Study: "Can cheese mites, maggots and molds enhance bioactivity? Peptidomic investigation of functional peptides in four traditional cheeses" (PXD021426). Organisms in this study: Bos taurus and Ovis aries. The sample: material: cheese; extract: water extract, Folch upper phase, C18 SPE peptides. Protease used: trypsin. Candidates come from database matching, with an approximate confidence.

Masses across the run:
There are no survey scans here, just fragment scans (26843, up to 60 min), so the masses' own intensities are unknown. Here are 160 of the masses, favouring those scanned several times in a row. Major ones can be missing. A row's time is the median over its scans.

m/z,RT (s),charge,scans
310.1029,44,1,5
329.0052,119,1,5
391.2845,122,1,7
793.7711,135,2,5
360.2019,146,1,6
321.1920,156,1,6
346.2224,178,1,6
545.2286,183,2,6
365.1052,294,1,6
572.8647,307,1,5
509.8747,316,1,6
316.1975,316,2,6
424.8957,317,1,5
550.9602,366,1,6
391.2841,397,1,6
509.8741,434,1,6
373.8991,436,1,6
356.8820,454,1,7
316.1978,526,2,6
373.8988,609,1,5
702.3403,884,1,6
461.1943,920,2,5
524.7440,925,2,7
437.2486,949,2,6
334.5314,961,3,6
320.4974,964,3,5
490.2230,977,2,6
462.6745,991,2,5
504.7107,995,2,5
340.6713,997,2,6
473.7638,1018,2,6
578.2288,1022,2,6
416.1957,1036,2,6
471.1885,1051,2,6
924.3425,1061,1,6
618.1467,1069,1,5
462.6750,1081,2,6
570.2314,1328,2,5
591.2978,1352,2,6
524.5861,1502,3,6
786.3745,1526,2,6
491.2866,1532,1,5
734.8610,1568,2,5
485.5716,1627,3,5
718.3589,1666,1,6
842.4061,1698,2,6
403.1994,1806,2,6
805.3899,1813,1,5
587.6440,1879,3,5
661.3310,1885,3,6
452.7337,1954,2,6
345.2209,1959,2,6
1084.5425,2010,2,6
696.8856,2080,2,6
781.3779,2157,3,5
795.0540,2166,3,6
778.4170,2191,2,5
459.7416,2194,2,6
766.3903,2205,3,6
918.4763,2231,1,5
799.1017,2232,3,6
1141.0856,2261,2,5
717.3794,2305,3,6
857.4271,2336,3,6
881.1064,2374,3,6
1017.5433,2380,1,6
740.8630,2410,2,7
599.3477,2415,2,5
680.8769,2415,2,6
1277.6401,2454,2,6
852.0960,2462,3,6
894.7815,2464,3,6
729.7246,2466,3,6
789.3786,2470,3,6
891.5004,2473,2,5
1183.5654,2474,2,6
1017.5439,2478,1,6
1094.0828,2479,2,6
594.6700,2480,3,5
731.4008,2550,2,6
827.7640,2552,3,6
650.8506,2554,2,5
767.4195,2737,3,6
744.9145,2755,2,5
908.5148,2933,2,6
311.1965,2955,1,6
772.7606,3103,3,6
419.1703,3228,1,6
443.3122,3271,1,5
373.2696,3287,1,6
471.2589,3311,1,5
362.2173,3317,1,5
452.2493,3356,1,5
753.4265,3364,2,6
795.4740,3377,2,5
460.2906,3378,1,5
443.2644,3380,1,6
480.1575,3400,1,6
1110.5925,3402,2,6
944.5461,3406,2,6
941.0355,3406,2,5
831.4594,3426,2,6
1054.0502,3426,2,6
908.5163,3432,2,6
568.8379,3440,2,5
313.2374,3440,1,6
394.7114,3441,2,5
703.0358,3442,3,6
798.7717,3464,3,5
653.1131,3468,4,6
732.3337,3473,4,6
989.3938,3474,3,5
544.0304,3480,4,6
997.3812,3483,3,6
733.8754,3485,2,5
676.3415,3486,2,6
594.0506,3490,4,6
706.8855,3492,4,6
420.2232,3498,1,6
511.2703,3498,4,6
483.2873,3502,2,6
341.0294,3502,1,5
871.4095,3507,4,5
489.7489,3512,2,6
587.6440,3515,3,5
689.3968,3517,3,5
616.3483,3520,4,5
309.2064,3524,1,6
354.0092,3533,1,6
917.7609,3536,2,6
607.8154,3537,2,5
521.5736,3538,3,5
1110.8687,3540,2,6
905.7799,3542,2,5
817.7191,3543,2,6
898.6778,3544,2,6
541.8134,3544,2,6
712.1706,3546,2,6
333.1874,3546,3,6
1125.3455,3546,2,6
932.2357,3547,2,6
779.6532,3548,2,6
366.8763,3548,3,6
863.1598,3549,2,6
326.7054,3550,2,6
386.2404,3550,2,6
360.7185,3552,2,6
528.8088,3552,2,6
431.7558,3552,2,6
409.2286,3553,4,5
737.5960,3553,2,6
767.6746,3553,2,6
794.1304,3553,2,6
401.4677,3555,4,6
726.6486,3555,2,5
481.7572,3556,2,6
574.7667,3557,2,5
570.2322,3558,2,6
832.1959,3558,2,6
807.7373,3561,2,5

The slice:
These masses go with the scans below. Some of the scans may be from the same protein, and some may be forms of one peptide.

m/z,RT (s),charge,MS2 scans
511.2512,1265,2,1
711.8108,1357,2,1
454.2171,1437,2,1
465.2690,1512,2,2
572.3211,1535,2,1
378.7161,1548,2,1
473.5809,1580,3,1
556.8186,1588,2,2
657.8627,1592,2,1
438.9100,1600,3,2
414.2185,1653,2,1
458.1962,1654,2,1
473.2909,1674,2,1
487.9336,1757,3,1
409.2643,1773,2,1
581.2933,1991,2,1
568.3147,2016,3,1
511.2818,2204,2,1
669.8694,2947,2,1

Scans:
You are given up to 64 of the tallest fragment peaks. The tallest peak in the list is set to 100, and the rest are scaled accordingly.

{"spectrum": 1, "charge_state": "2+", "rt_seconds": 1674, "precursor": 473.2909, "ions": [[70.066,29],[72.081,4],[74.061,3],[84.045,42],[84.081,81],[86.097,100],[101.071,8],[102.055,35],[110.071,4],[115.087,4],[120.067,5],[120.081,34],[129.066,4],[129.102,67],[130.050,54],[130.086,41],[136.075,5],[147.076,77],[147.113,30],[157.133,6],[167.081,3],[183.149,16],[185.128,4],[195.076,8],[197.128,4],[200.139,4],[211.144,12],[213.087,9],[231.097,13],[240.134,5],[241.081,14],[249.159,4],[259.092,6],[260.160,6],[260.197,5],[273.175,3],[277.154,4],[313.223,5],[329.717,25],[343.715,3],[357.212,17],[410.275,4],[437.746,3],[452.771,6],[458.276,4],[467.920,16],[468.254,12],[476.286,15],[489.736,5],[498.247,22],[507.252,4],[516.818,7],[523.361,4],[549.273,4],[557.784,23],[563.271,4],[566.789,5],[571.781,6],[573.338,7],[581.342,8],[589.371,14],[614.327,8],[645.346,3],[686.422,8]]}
Proposed peptide: IAKYIPIQ
Reliability: 99%
Peak labels:
70.066 → imm. P
84.045 → imm. Q-NH3
84.081 → imm. K-NH3
86.097 → imm. L/I
101.071 → imm. Q
129.066 → y1-H2O
130.050 → y1-NH3
136.075 → imm. Y
147.076 → y1
157.133 → a2
185.128 → b2
260.160 → y2
313.223 → b3
343.715 → b6 2+
357.212 → y3
458.276 → b4-H2O
476.286 → b4
589.371 → b5
686.422 → b6

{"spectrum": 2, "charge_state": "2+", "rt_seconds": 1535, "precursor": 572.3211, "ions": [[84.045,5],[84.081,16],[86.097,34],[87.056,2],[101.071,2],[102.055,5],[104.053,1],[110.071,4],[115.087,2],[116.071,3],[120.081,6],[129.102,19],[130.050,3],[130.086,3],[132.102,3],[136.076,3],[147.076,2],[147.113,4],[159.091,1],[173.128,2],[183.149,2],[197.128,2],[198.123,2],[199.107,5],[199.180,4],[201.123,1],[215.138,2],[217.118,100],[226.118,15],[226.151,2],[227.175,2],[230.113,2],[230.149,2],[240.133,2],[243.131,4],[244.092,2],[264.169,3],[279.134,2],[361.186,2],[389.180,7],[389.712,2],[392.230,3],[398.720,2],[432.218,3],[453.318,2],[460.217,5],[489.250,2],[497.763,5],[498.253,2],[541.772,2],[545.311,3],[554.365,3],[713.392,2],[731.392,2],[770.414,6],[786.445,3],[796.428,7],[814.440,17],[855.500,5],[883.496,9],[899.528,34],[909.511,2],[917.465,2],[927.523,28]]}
Proposed peptide: LIDRNTTIPT
Reliability: 60%
Not ruled out: anything else (40%)
Peak labels:
86.097 → imm. L/I
87.056 → imm. N
102.055 → y1-H2O
197.128 → internal-TI-H2O
199.107 → y2-H2O
199.180 → a2
215.138 → internal-TI
217.118 → y2
227.175 → b2
398.720 → b7-H2O 2+
713.392 → b6
786.445 → a7
796.428 → b7-H2O
814.440 → b7
899.528 → a8
909.511 → b8-H2O
917.465 → y8
927.523 → b8

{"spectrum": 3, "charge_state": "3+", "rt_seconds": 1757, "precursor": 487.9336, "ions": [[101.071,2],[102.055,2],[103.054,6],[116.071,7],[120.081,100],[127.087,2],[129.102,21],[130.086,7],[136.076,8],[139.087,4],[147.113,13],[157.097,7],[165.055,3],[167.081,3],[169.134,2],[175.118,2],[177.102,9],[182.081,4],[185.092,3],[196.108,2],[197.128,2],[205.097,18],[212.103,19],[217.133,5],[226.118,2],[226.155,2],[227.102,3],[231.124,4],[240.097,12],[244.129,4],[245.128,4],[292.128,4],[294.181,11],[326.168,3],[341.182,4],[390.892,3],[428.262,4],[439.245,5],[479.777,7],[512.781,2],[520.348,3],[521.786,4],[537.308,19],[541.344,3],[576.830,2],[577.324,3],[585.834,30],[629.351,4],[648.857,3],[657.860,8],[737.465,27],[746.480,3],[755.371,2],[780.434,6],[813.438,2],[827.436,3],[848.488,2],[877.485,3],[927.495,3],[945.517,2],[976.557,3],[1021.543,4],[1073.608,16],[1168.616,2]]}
Proposed peptide: FGSPPGQRDLLFK
Reliability: 99%
Peak labels:
101.071 → imm. Q
120.081 → imm. F
129.102 → y1-H2O
130.086 → y1-NH3
147.113 → y1
157.097 → internal-SP-CO
167.081 → internal-SP-H2O
177.102 → a2
185.092 → internal-SP
205.097 → b2
292.128 → b3
294.181 → y2
390.892 → y10 3+
479.777 → y8-H2O 2+
520.348 → y4
537.308 → y9 2+
576.830 → y10-H2O 2+
577.324 → y10-NH3 2+
585.834 → y10 2+
629.351 → y11 2+
648.857 → y12-H2O 2+
657.860 → y12 2+
976.557 → y8
1073.608 → y9
1168.616 → b11

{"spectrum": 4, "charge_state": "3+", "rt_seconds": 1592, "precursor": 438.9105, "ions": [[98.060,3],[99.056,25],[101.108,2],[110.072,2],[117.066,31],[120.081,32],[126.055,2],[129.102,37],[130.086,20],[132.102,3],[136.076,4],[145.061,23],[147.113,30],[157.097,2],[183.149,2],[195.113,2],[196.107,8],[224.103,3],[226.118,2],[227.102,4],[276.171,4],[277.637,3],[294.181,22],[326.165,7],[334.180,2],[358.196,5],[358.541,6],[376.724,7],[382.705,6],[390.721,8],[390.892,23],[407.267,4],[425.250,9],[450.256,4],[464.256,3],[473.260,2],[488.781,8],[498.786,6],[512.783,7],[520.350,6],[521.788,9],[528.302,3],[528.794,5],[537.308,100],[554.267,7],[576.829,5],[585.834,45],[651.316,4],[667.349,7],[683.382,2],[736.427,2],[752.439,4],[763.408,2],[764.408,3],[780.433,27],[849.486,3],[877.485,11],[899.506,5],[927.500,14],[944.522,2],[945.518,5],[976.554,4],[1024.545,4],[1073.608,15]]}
Compared with scan 3, this peptide measures about 147.07 Da lighter. Recurring here: scan 3's y1, y2, y4, y8, y9, y9 2+, y10 2+ and y10 3+. Shifted by that mass: that scan's b3 to 145.061 (b2 here).
Proposed peptide: GSPPGQRDLLFK
Reliability: 99%
Peak labels:
101.108 → imm. K
117.066 → a2
120.081 → imm. F
129.102 → y1-H2O
130.086 → y1-NH3
145.061 → b2
147.113 → y1
195.113 → internal-PP
224.103 → b3-H2O
276.171 → y2-H2O
294.181 → y2
358.541 → y9 3+
390.892 → y10 3+
407.267 → y3
488.781 → y8 2+
520.350 → y4
528.302 → y9-H2O 2+
528.794 → y9-NH3 2+
537.308 → y9 2+
554.267 → internal-PGQRD
576.829 → y10-H2O 2+
585.834 → y10 2+
651.316 → internal-PPGQRD
667.349 → internal-PGQRDL
976.554 → y8
1073.608 → y9

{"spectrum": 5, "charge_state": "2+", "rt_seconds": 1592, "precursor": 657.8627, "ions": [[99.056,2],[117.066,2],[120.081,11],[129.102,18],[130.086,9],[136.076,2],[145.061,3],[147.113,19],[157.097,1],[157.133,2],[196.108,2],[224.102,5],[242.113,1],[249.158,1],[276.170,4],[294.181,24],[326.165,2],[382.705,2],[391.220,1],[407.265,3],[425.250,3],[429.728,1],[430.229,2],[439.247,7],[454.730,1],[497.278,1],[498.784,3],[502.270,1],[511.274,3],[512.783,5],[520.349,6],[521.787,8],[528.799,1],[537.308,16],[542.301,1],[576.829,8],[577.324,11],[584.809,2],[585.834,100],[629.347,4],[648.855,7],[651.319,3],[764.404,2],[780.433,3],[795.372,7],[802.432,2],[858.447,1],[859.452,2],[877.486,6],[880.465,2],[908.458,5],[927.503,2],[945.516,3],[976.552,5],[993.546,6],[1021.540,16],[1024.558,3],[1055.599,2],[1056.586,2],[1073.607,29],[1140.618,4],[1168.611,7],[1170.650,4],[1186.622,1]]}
Same neutral mass as scan 4, at another charge and at about the same time. Recurring here: scan 4's y1, y2, y3, y4, y8, y9, y9 2+ and y10 2+.
Proposed peptide: GSPPGQRDLLFK
Reliability: 99%
Peak labels:
117.066 → a2
120.081 → imm. F
129.102 → y1-H2O
130.086 → y1-NH3
145.061 → b2
147.113 → y1
224.102 → b3-H2O
242.113 → b3
276.170 → y2-H2O
294.181 → y2
407.265 → y3
454.730 → b9 2+
502.270 → b10-H2O 2+
511.274 → b10 2+
520.349 → y4
528.799 → y9-NH3 2+
537.308 → y9 2+
576.829 → y10-H2O 2+
577.324 → y10-NH3 2+
584.809 → b11 2+
585.834 → y10 2+
629.347 → y11 2+
648.855 → precursor-H2O 2+
651.319 → internal-PPGQRD
795.372 → b8
880.465 → a9
908.458 → b9
976.552 → y8
993.546 → a10
1021.540 → b10
1055.599 → y9-H2O
1056.586 → y9-NH3
1073.607 → y9
1140.618 → a11
1168.611 → b11
1170.650 → y10

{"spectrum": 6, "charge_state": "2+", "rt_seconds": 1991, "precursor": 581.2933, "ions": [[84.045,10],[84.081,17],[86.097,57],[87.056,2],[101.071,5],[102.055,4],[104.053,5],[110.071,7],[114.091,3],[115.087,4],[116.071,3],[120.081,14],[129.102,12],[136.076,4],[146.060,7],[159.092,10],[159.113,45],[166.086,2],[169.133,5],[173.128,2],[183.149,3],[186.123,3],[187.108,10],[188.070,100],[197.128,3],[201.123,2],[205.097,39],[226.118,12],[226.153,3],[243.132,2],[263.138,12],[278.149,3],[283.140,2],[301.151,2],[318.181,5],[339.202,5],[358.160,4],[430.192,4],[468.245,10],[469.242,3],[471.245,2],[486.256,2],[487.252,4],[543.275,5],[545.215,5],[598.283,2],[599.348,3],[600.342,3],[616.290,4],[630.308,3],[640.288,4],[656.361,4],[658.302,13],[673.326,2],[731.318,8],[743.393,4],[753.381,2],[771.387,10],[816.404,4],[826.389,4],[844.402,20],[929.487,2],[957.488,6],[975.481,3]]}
Proposed peptide: SVDGKEDLIW
Reliability: 99%
Peak labels:
84.045 → imm. E-H2O
84.081 → imm. K-NH3
86.097 → imm. L/I
102.055 → imm. E
159.092 → imm. W
159.113 → a2
187.108 → b2
205.097 → y1
301.151 → internal-DGK
318.181 → y2
358.160 → internal-EDL
430.192 → internal-DGKE
469.242 → b5-H2O
471.245 → internal-EDLI
486.256 → internal-KEDL
487.252 → b5
598.283 → b6-H2O
616.290 → b6
731.318 → b7
816.404 → a8
826.389 → b8-H2O
844.402 → b8
929.487 → a9
957.488 → b9
975.481 → y8

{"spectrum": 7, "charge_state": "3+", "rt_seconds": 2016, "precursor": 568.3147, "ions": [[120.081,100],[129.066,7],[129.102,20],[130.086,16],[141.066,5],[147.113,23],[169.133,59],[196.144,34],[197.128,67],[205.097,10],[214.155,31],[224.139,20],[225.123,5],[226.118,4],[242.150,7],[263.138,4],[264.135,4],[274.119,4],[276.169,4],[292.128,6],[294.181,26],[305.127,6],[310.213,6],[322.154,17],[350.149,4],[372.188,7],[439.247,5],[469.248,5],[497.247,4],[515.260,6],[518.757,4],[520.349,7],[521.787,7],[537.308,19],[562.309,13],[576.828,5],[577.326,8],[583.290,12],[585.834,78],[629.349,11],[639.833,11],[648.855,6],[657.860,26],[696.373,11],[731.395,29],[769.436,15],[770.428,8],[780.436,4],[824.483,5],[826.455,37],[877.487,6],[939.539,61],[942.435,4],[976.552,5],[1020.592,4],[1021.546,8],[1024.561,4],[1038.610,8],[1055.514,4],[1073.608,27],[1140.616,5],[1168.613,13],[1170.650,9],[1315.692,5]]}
Against scan 3, the neutral mass is about 241.14 Da heavier. The peaks in common include scan 3's y2, y4, y8, y9, y9 2+, y10 2+, y11 2+ and y12 2+.
Proposed peptide: QLFGSPPGQRDLLFK
Reliability: 99%
Peak labels:
120.081 → imm. F
129.102 → y1-H2O
130.086 → y1-NH3
147.113 → y1
205.097 → internal-FG
214.155 → a2
224.139 → b2-H2O
225.123 → b2-NH3
242.150 → b2
274.119 → internal-FGS-H2O
276.169 → y2-H2O
292.128 → internal-FGS
294.181 → y2
372.188 → b3-NH3
515.260 → b5-H2O
520.349 → y4
537.308 → y9 2+
562.309 → precursor-H2O 3+
576.828 → y10-H2O 2+
577.326 → y10-NH3 2+
583.290 → b11-H2O 2+
585.834 → y10 2+
629.349 → y11 2+
639.833 → b12-H2O 2+
648.855 → y12-H2O 2+
657.860 → y12 2+
696.373 → b13-H2O 2+
731.395 → y13 2+
976.552 → y8
1073.608 → y9
1170.650 → y10

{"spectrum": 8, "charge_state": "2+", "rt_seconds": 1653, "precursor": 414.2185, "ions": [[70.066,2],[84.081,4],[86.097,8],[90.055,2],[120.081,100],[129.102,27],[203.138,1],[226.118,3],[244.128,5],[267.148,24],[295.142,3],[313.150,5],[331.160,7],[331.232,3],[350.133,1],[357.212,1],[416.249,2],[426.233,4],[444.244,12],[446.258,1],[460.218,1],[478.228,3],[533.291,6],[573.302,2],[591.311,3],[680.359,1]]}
Proposed peptide: FFSDKIA
Reliability: 99%
Peak labels:
84.081 → imm. K-NH3
86.097 → imm. L/I
90.055 → y1
120.081 → imm. F
203.138 → y2
244.128 → internal-DK
267.148 → y5 2+
295.142 → b2
313.150 → b5 2+
331.160 → internal-SDK
331.232 → y3
350.133 → internal-FSD
357.212 → internal-DKI
444.244 → internal-SDKI
446.258 → y4
478.228 → internal-FSDK
533.291 → y5
680.359 → y6

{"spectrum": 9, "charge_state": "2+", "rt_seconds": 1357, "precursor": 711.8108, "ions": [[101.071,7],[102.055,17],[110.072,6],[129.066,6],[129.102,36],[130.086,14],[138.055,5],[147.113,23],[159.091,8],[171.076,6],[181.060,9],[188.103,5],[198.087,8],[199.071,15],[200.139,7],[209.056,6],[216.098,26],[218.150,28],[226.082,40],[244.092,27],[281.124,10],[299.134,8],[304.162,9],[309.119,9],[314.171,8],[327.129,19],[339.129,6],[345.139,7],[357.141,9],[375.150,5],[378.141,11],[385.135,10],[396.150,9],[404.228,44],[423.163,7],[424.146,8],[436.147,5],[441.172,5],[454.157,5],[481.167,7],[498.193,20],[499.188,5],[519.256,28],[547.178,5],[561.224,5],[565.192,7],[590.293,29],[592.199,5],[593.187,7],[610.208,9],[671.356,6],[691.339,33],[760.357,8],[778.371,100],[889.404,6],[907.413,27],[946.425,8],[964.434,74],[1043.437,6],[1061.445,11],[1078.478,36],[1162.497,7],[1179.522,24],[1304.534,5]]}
Proposed peptide: ENTNGESTADWAK
Reliability: 99%
Peak labels:
102.055 → a1
129.102 → y1-H2O
130.086 → y1-NH3
147.113 → y1
159.091 → imm. W
200.139 → y2-H2O
216.098 → a2
218.150 → y2
226.082 → b2-H2O
244.092 → b2
327.129 → b3-H2O
345.139 → b3
375.150 → internal-GEST
404.228 → y3
441.172 → b4-H2O
498.193 → b5-H2O
519.256 → y4
590.293 → y5
691.339 → y6
760.357 → y7-H2O
778.371 → y7
889.404 → y8-H2O
907.413 → y8
946.425 → y9-H2O
964.434 → y9
1061.445 → y10-NH3
1078.478 → y10
1162.497 → y11-NH3
1179.522 → y11

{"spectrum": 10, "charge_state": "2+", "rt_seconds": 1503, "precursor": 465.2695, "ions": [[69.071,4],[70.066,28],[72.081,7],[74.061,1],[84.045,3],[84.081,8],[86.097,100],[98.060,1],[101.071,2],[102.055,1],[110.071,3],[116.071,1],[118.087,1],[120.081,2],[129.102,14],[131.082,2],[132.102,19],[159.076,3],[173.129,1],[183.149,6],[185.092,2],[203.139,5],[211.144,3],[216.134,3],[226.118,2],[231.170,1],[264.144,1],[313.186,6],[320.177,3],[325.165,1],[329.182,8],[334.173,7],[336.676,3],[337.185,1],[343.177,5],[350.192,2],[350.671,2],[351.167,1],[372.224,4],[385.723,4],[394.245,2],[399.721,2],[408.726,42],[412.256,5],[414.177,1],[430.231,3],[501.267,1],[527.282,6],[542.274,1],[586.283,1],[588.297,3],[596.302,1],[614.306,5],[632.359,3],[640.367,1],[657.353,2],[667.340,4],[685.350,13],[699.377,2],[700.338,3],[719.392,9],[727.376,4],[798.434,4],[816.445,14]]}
Proposed peptide: IPSKVDSAL
Reliability: 98%
Peak labels:
70.066 → imm. P
72.081 → imm. V
84.081 → imm. K-NH3
86.097 → imm. L/I
131.082 → internal-SA-CO
132.102 → y1
159.076 → internal-SA
183.149 → a2
185.092 → internal-PS
203.139 → y2
211.144 → b2
216.134 → internal-SK
313.186 → internal-PSK
399.721 → b8 2+
408.726 → y8 2+
412.256 → internal-PSKV
430.231 → internal-SKVD
527.282 → internal-PSKVD
632.359 → y6
640.367 → b6
719.392 → y7
798.434 → b8
816.445 → y8

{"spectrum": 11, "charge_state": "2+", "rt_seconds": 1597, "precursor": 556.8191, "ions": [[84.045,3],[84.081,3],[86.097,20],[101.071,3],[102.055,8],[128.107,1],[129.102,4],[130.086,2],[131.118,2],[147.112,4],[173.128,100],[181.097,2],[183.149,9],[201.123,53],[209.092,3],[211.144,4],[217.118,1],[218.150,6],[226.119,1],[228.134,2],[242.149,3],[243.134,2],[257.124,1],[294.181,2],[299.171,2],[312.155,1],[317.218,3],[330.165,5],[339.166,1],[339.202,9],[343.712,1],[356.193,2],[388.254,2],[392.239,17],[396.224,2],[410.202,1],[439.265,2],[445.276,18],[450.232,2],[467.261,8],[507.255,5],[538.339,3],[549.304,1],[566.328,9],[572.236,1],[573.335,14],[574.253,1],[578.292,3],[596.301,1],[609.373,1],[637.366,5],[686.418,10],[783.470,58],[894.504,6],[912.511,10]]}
Proposed peptide: SLEPLQGAVAK
Reliability: 99%
Peak labels:
84.045 → imm. E-H2O
84.081 → imm. K-NH3
86.097 → imm. L/I
101.071 → imm. Q
102.055 → imm. E
129.102 → y1-H2O
130.086 → y1-NH3
147.112 → y1
173.128 → a2
183.149 → internal-PL-CO
201.123 → b2
211.144 → internal-PL
218.150 → y2
228.134 → internal-GAV
242.149 → internal-LQ
243.134 → internal-LE
257.124 → internal-QGA
299.171 → internal-LQG
312.155 → b3-H2O
317.218 → y3
330.165 → b3
339.202 → internal-PLQ
343.712 → y7 2+
356.193 → internal-QGAV
388.254 → y4
392.239 → y8 2+
396.224 → internal-PLQG
445.276 → y5
467.261 → internal-PLQGA
566.328 → internal-PLQGAV
573.335 → y6
686.418 → y7
783.470 → y8
894.504 → y9-H2O
912.511 → y9

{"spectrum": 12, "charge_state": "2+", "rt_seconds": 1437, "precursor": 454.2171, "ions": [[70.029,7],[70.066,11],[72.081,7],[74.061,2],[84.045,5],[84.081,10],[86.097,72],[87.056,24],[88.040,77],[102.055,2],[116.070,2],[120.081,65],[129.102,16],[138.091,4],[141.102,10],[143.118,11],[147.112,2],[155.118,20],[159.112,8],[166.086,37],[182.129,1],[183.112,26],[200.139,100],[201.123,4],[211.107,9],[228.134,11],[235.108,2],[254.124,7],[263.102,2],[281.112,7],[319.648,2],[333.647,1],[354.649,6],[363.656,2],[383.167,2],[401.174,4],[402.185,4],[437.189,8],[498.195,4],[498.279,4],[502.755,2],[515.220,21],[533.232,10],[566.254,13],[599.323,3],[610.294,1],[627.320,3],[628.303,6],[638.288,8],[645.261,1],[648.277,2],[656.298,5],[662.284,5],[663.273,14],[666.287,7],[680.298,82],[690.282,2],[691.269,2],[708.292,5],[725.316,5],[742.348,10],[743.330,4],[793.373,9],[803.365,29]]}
Proposed peptide: NLNREDF
Reliability: 99%
Peak labels:
84.045 → imm. E-H2O
86.097 → imm. L/I
87.056 → a1
88.040 → imm. D
102.055 → imm. E
120.081 → imm. F
166.086 → y1
200.139 → a2
211.107 → b2-NH3
228.134 → b2
263.102 → y2-H2O
281.112 → y2
383.167 → internal-RED-H2O
401.174 → internal-RED
498.279 → b4
515.220 → internal-NRED
566.254 → y4
599.323 → a5
610.294 → b5-NH3
627.320 → b5
662.284 → y5-H2O
663.273 → y5-NH3
680.298 → y5
725.316 → b6-NH3
742.348 → b6
793.373 → y6

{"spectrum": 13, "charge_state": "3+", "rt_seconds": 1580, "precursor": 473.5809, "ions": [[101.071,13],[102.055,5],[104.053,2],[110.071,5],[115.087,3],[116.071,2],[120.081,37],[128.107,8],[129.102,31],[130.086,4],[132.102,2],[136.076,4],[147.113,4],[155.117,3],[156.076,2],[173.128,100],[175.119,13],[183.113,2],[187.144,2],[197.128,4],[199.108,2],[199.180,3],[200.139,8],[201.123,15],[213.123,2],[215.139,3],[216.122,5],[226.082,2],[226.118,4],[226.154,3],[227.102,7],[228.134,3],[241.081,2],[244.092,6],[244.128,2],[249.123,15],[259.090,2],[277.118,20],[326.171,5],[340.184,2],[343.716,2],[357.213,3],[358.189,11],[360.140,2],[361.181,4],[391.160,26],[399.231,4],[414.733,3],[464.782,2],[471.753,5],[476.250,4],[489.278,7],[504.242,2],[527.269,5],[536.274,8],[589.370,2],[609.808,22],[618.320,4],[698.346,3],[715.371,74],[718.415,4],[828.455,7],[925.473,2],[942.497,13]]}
Proposed peptide: TVFENLPEKADR
Reliability: 99%
Peak labels:
102.055 → imm. E
120.081 → imm. F
173.128 → a2
175.119 → y1
183.113 → b2-H2O
199.108 → internal-PE-CO
200.139 → internal-KA
201.123 → b2
226.082 → internal-EN-H2O
227.102 → internal-PE
228.134 → internal-NL
244.092 → internal-EN
249.123 → internal-FE-CO
277.118 → internal-FE
340.184 → internal-LPE
358.189 → y6 2+
361.181 → y3
391.160 → internal-FEN
414.733 → y7 2+
471.753 → y8 2+
489.278 → y4
504.242 → internal-FENL
527.269 → y9-H2O 2+
536.274 → y9 2+
609.808 → y10 2+
618.320 → y5
698.346 → y6-NH3
715.371 → y6
828.455 → y7
925.473 → y8-NH3
942.497 → y8

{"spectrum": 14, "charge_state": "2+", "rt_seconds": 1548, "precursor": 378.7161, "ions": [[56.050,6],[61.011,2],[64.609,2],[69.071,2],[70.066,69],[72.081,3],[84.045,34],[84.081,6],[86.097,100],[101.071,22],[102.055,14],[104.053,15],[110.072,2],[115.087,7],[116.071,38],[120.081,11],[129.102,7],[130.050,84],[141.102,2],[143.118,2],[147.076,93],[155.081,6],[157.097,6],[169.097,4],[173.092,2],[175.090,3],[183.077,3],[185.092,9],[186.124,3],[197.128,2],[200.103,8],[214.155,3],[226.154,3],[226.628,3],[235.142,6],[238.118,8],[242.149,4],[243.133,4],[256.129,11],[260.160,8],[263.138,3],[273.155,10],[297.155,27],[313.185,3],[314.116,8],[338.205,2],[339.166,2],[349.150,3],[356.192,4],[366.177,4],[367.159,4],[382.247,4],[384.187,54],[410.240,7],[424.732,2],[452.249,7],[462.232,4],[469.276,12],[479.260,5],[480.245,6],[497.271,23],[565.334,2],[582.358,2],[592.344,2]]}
Proposed peptide: SPAQILQ
Reliability: 95%
Peak labels:
70.066 → imm. P
84.045 → imm. Q-NH3
86.097 → imm. L/I
101.071 → imm. Q
130.050 → y1-NH3
141.102 → internal-PA-CO
147.076 → y1
157.097 → a2
169.097 → internal-PA
185.092 → b2
200.103 → internal-AQ
238.118 → b3-H2O
242.149 → y2-H2O
243.133 → y2-NH3
256.129 → b3
260.160 → y2
297.155 → internal-PAQ
313.185 → internal-AQI
356.192 → a4
366.177 → b4-H2O
367.159 → b4-NH3
384.187 → b4
410.240 → internal-PAQI
469.276 → a5
479.260 → b5-H2O
480.245 → b5-NH3
497.271 → b5
592.344 → b6-H2O

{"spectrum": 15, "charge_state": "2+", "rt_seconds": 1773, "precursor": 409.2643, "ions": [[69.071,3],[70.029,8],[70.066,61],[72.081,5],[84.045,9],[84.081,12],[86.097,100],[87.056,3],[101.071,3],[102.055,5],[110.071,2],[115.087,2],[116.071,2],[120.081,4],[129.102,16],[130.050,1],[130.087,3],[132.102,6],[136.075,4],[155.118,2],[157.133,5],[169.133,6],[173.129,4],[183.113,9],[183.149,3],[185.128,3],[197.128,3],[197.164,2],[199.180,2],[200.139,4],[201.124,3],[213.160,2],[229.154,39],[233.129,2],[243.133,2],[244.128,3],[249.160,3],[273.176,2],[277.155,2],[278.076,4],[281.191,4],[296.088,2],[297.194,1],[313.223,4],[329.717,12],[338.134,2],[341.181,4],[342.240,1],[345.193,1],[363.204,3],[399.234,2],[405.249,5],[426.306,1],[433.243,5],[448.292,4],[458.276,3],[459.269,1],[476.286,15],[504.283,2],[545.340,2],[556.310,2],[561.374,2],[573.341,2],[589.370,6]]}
Compared with scan 1, this peptide measures about 128.05 Da lighter. Recurring here: scan 1's b2, b3, b4 and b5. Shifted by that mass: that scan's y2 to 132.102 (y1 here), y3 to 229.154 (y2 here).
Proposed peptide: IAKYIPI
Reliability: 95%
Peak labels:
70.066 → imm. P
84.081 → imm. K-NH3
86.097 → imm. L/I
132.102 → y1
136.075 → imm. Y
157.133 → a2
185.128 → b2
200.139 → internal-AK
229.154 → y2
249.160 → internal-YI-CO
277.155 → internal-YI
313.223 → b3
342.240 → y3
363.204 → internal-AKY
405.249 → internal-KYI
448.292 → a4
458.276 → b4-H2O
476.286 → b4
561.374 → a5
589.370 → b5

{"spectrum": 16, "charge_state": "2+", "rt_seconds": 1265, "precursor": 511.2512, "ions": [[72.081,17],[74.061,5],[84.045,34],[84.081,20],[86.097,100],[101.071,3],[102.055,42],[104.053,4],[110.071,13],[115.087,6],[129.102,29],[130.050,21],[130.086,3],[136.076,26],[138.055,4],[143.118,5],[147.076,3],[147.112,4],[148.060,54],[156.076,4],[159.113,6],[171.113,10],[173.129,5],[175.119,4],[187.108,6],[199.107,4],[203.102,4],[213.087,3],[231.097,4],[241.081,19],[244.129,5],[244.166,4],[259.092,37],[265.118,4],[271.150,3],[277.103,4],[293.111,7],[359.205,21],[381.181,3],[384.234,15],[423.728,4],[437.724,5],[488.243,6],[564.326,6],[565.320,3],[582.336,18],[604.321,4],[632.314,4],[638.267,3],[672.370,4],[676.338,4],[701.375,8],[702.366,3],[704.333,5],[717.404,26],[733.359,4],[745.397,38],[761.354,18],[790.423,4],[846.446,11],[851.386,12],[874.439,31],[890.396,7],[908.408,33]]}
Proposed peptide: LGGRPTYEE
Reliability: 99%
Peak labels:
74.061 → imm. T
84.045 → imm. E-H2O
86.097 → imm. L/I
102.055 → imm. E
130.050 → y1-H2O
136.076 → imm. Y
143.118 → a2
148.060 → y1
171.113 → b2
199.107 → internal-PT
259.092 → y2-H2O
265.118 → internal-TY
271.150 → internal-GGR
277.103 → y2
293.111 → internal-YE
384.234 → b4
437.724 → b8 2+
564.326 → b6-H2O
582.336 → b6
638.267 → y5
717.404 → a7
745.397 → b7
846.446 → a8
851.386 → y7
874.439 → b8
890.396 → y8-H2O
908.408 → y8

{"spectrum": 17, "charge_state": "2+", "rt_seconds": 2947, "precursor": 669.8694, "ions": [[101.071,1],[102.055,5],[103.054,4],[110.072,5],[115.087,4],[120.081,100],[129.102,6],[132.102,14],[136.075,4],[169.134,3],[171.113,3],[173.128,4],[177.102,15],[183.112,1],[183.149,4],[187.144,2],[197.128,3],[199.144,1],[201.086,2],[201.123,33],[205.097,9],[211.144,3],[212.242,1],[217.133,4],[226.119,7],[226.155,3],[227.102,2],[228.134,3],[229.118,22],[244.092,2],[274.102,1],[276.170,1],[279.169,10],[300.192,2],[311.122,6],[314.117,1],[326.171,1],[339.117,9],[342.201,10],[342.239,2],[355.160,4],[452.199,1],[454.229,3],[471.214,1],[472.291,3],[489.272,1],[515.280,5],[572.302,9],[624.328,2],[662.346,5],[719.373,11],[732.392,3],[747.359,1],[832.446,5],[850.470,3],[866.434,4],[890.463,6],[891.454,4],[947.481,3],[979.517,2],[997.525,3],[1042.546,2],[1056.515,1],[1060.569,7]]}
Proposed peptide: DLLFKDSALGFL
Reliability: 98%
Peak labels:
120.081 → imm. F
132.102 → y1
171.113 → internal-LG
177.102 → internal-GF-CO
201.123 → a2
205.097 → internal-GF
229.118 → b2
274.102 → internal-DSA
276.170 → internal-FK
279.169 → y2
342.201 → b3
489.272 → b4
732.392 → b6
832.446 → y8-H2O
850.470 → y8
890.463 → b8
979.517 → y9-H2O
997.525 → y9
1042.546 → b10-H2O
1060.569 → b10

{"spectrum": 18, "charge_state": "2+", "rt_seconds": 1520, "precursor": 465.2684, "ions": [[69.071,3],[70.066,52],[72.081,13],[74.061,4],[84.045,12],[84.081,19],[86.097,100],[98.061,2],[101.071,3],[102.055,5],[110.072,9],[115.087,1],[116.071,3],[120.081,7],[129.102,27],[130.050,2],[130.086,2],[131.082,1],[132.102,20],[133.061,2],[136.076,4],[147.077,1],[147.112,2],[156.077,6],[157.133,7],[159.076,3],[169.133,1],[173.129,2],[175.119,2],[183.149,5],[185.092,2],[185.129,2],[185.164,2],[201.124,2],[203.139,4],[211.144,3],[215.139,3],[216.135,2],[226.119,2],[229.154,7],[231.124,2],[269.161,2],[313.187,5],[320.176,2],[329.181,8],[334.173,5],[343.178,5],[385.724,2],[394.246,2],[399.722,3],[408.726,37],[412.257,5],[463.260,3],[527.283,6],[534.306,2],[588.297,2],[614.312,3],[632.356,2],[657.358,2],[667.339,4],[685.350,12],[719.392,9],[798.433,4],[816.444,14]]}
Same precursor as scan 10 and at about the same time. Recurring here: scan 10's b8, b8 2+, y1, y2, y6, y7, y8 and y8 2+.
Proposed peptide: IPSKVDSAL
Reliability: 95%
Peak labels:
70.066 → imm. P
72.081 → imm. V
84.081 → imm. K-NH3
86.097 → imm. L/I
131.082 → internal-SA-CO
132.102 → y1
159.076 → internal-SA
183.149 → a2
185.092 → internal-PS
185.129 → y2-H2O
203.139 → y2
211.144 → b2
216.135 → internal-SK
313.187 → internal-PSK
399.722 → b8 2+
408.726 → y8 2+
412.257 → internal-PSKV
527.283 → internal-PSKVD
614.312 → internal-PSKVDS
632.356 → y6
719.392 → y7
798.433 → b8
816.444 → y8

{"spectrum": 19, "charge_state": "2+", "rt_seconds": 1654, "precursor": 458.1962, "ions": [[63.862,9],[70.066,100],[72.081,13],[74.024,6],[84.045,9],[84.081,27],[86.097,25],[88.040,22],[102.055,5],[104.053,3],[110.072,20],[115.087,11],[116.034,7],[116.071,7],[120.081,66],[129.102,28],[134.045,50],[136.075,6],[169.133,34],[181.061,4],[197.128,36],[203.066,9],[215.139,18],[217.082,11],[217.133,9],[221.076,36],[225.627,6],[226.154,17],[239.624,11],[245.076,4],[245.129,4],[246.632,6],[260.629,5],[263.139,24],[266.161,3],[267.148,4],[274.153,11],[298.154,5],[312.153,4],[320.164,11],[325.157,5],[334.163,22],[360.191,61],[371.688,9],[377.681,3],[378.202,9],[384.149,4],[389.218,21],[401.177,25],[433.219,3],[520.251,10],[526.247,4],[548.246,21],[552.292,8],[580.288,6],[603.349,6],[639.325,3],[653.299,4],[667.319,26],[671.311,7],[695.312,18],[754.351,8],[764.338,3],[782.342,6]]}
Proposed peptide: DERFFSD
Reliability: 95%
Peak labels:
84.045 → imm. E-H2O
88.040 → a1
102.055 → imm. E
116.034 → y1-H2O
120.081 → imm. F
134.045 → y1
203.066 → y2-H2O
217.082 → a2
221.076 → y2
245.076 → b2
384.149 → b3-NH3
401.177 → b3
433.219 → internal-ERF
520.251 → a4
548.246 → b4
580.288 → internal-ERFF
653.299 → y5-H2O
667.319 → a5
671.311 → y5
695.312 → b5
754.351 → a6
764.338 → b6-H2O
782.342 → b6

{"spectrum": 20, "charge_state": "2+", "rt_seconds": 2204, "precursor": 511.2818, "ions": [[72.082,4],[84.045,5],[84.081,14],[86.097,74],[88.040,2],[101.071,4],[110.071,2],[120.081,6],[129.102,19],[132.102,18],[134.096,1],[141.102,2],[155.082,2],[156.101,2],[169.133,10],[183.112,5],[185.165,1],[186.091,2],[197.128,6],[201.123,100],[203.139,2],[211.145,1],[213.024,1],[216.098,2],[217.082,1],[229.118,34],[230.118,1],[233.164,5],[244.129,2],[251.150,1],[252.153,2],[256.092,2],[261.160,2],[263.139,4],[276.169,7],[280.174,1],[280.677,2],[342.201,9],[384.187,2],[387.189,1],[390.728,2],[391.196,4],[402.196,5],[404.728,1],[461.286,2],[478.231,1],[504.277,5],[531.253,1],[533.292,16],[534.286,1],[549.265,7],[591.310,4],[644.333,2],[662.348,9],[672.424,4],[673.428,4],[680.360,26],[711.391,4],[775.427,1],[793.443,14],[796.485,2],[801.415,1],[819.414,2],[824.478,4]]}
Relative to scan 17, the neutral mass is about 317.18 Da lighter. Shared peaks include that scan's b2, b3 and y1. Shifted by that mass: scan 17's y8 to 533.292 (y5 here), y9 to 680.360 (y6 here).
Proposed peptide: DLLFKDSAL
Reliability: 98%
Peak labels:
84.081 → imm. K-NH3
86.097 → imm. L/I
88.040 → a1
120.081 → imm. F
132.102 → y1
201.123 → a2
203.139 → y2
229.118 → b2
233.164 → internal-LF-CO
244.129 → internal-KD
261.160 → internal-LF
276.169 → internal-FK
342.201 → b3
387.189 → y4-H2O
391.196 → internal-FKD
402.196 → internal-KDSA
478.231 → internal-FKDS
504.277 → internal-LFKD
533.292 → y5
662.348 → y6-H2O
680.360 → y6
775.427 → y7-H2O
793.443 → y7
801.415 → b7-H2O

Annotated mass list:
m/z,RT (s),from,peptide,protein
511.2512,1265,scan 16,LGGRPTYEE,LTF
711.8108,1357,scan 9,ENTNGESTADWAK,LTF
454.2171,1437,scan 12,NLNREDF,LTF
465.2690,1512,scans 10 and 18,IPSKVDSAL,LTF
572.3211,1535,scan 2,LIDRNTTIPT (uncertain),"CBP40, if the peptide is right"
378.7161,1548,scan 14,SPAQILQ,CSN3
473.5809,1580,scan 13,TVFENLPEKADR,LTF
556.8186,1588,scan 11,SLEPLQGAVAK,LTF
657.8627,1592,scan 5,GSPPGQRDLLFK,LTF
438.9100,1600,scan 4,GSPPGQRDLLFK,LTF
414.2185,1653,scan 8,FFSDKIA,CSN3
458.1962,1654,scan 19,DERFFSD,CSN3
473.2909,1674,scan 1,IAKYIPIQ,CSN3
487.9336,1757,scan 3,FGSPPGQRDLLFK,LTF
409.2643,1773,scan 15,IAKYIPI,CSN3
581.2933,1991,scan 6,SVDGKEDLIW,LTF
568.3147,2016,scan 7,QLFGSPPGQRDLLFK,LTF
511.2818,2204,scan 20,DLLFKDSAL,LTF
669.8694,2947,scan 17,DLLFKDSALGFL,LTF

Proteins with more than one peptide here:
- Scans 1, 8, 14, 15 and 19: 5 peptides of Kappa-casein (CSN3, P02668). These scans cover residues 35-50 and 90-96 of its 190 residues.
- Scans 3, 4, 5, 6, 7, 9, 10, 11, 12, 13, 16, 17, 18 and 20: 12 peptides of Lactotransferrin (LTF, P24627). These scans cover residues 160-170, 232-243, 278-287, 306-327, 329-337, 569-588 and 670-678 of its 708 residues.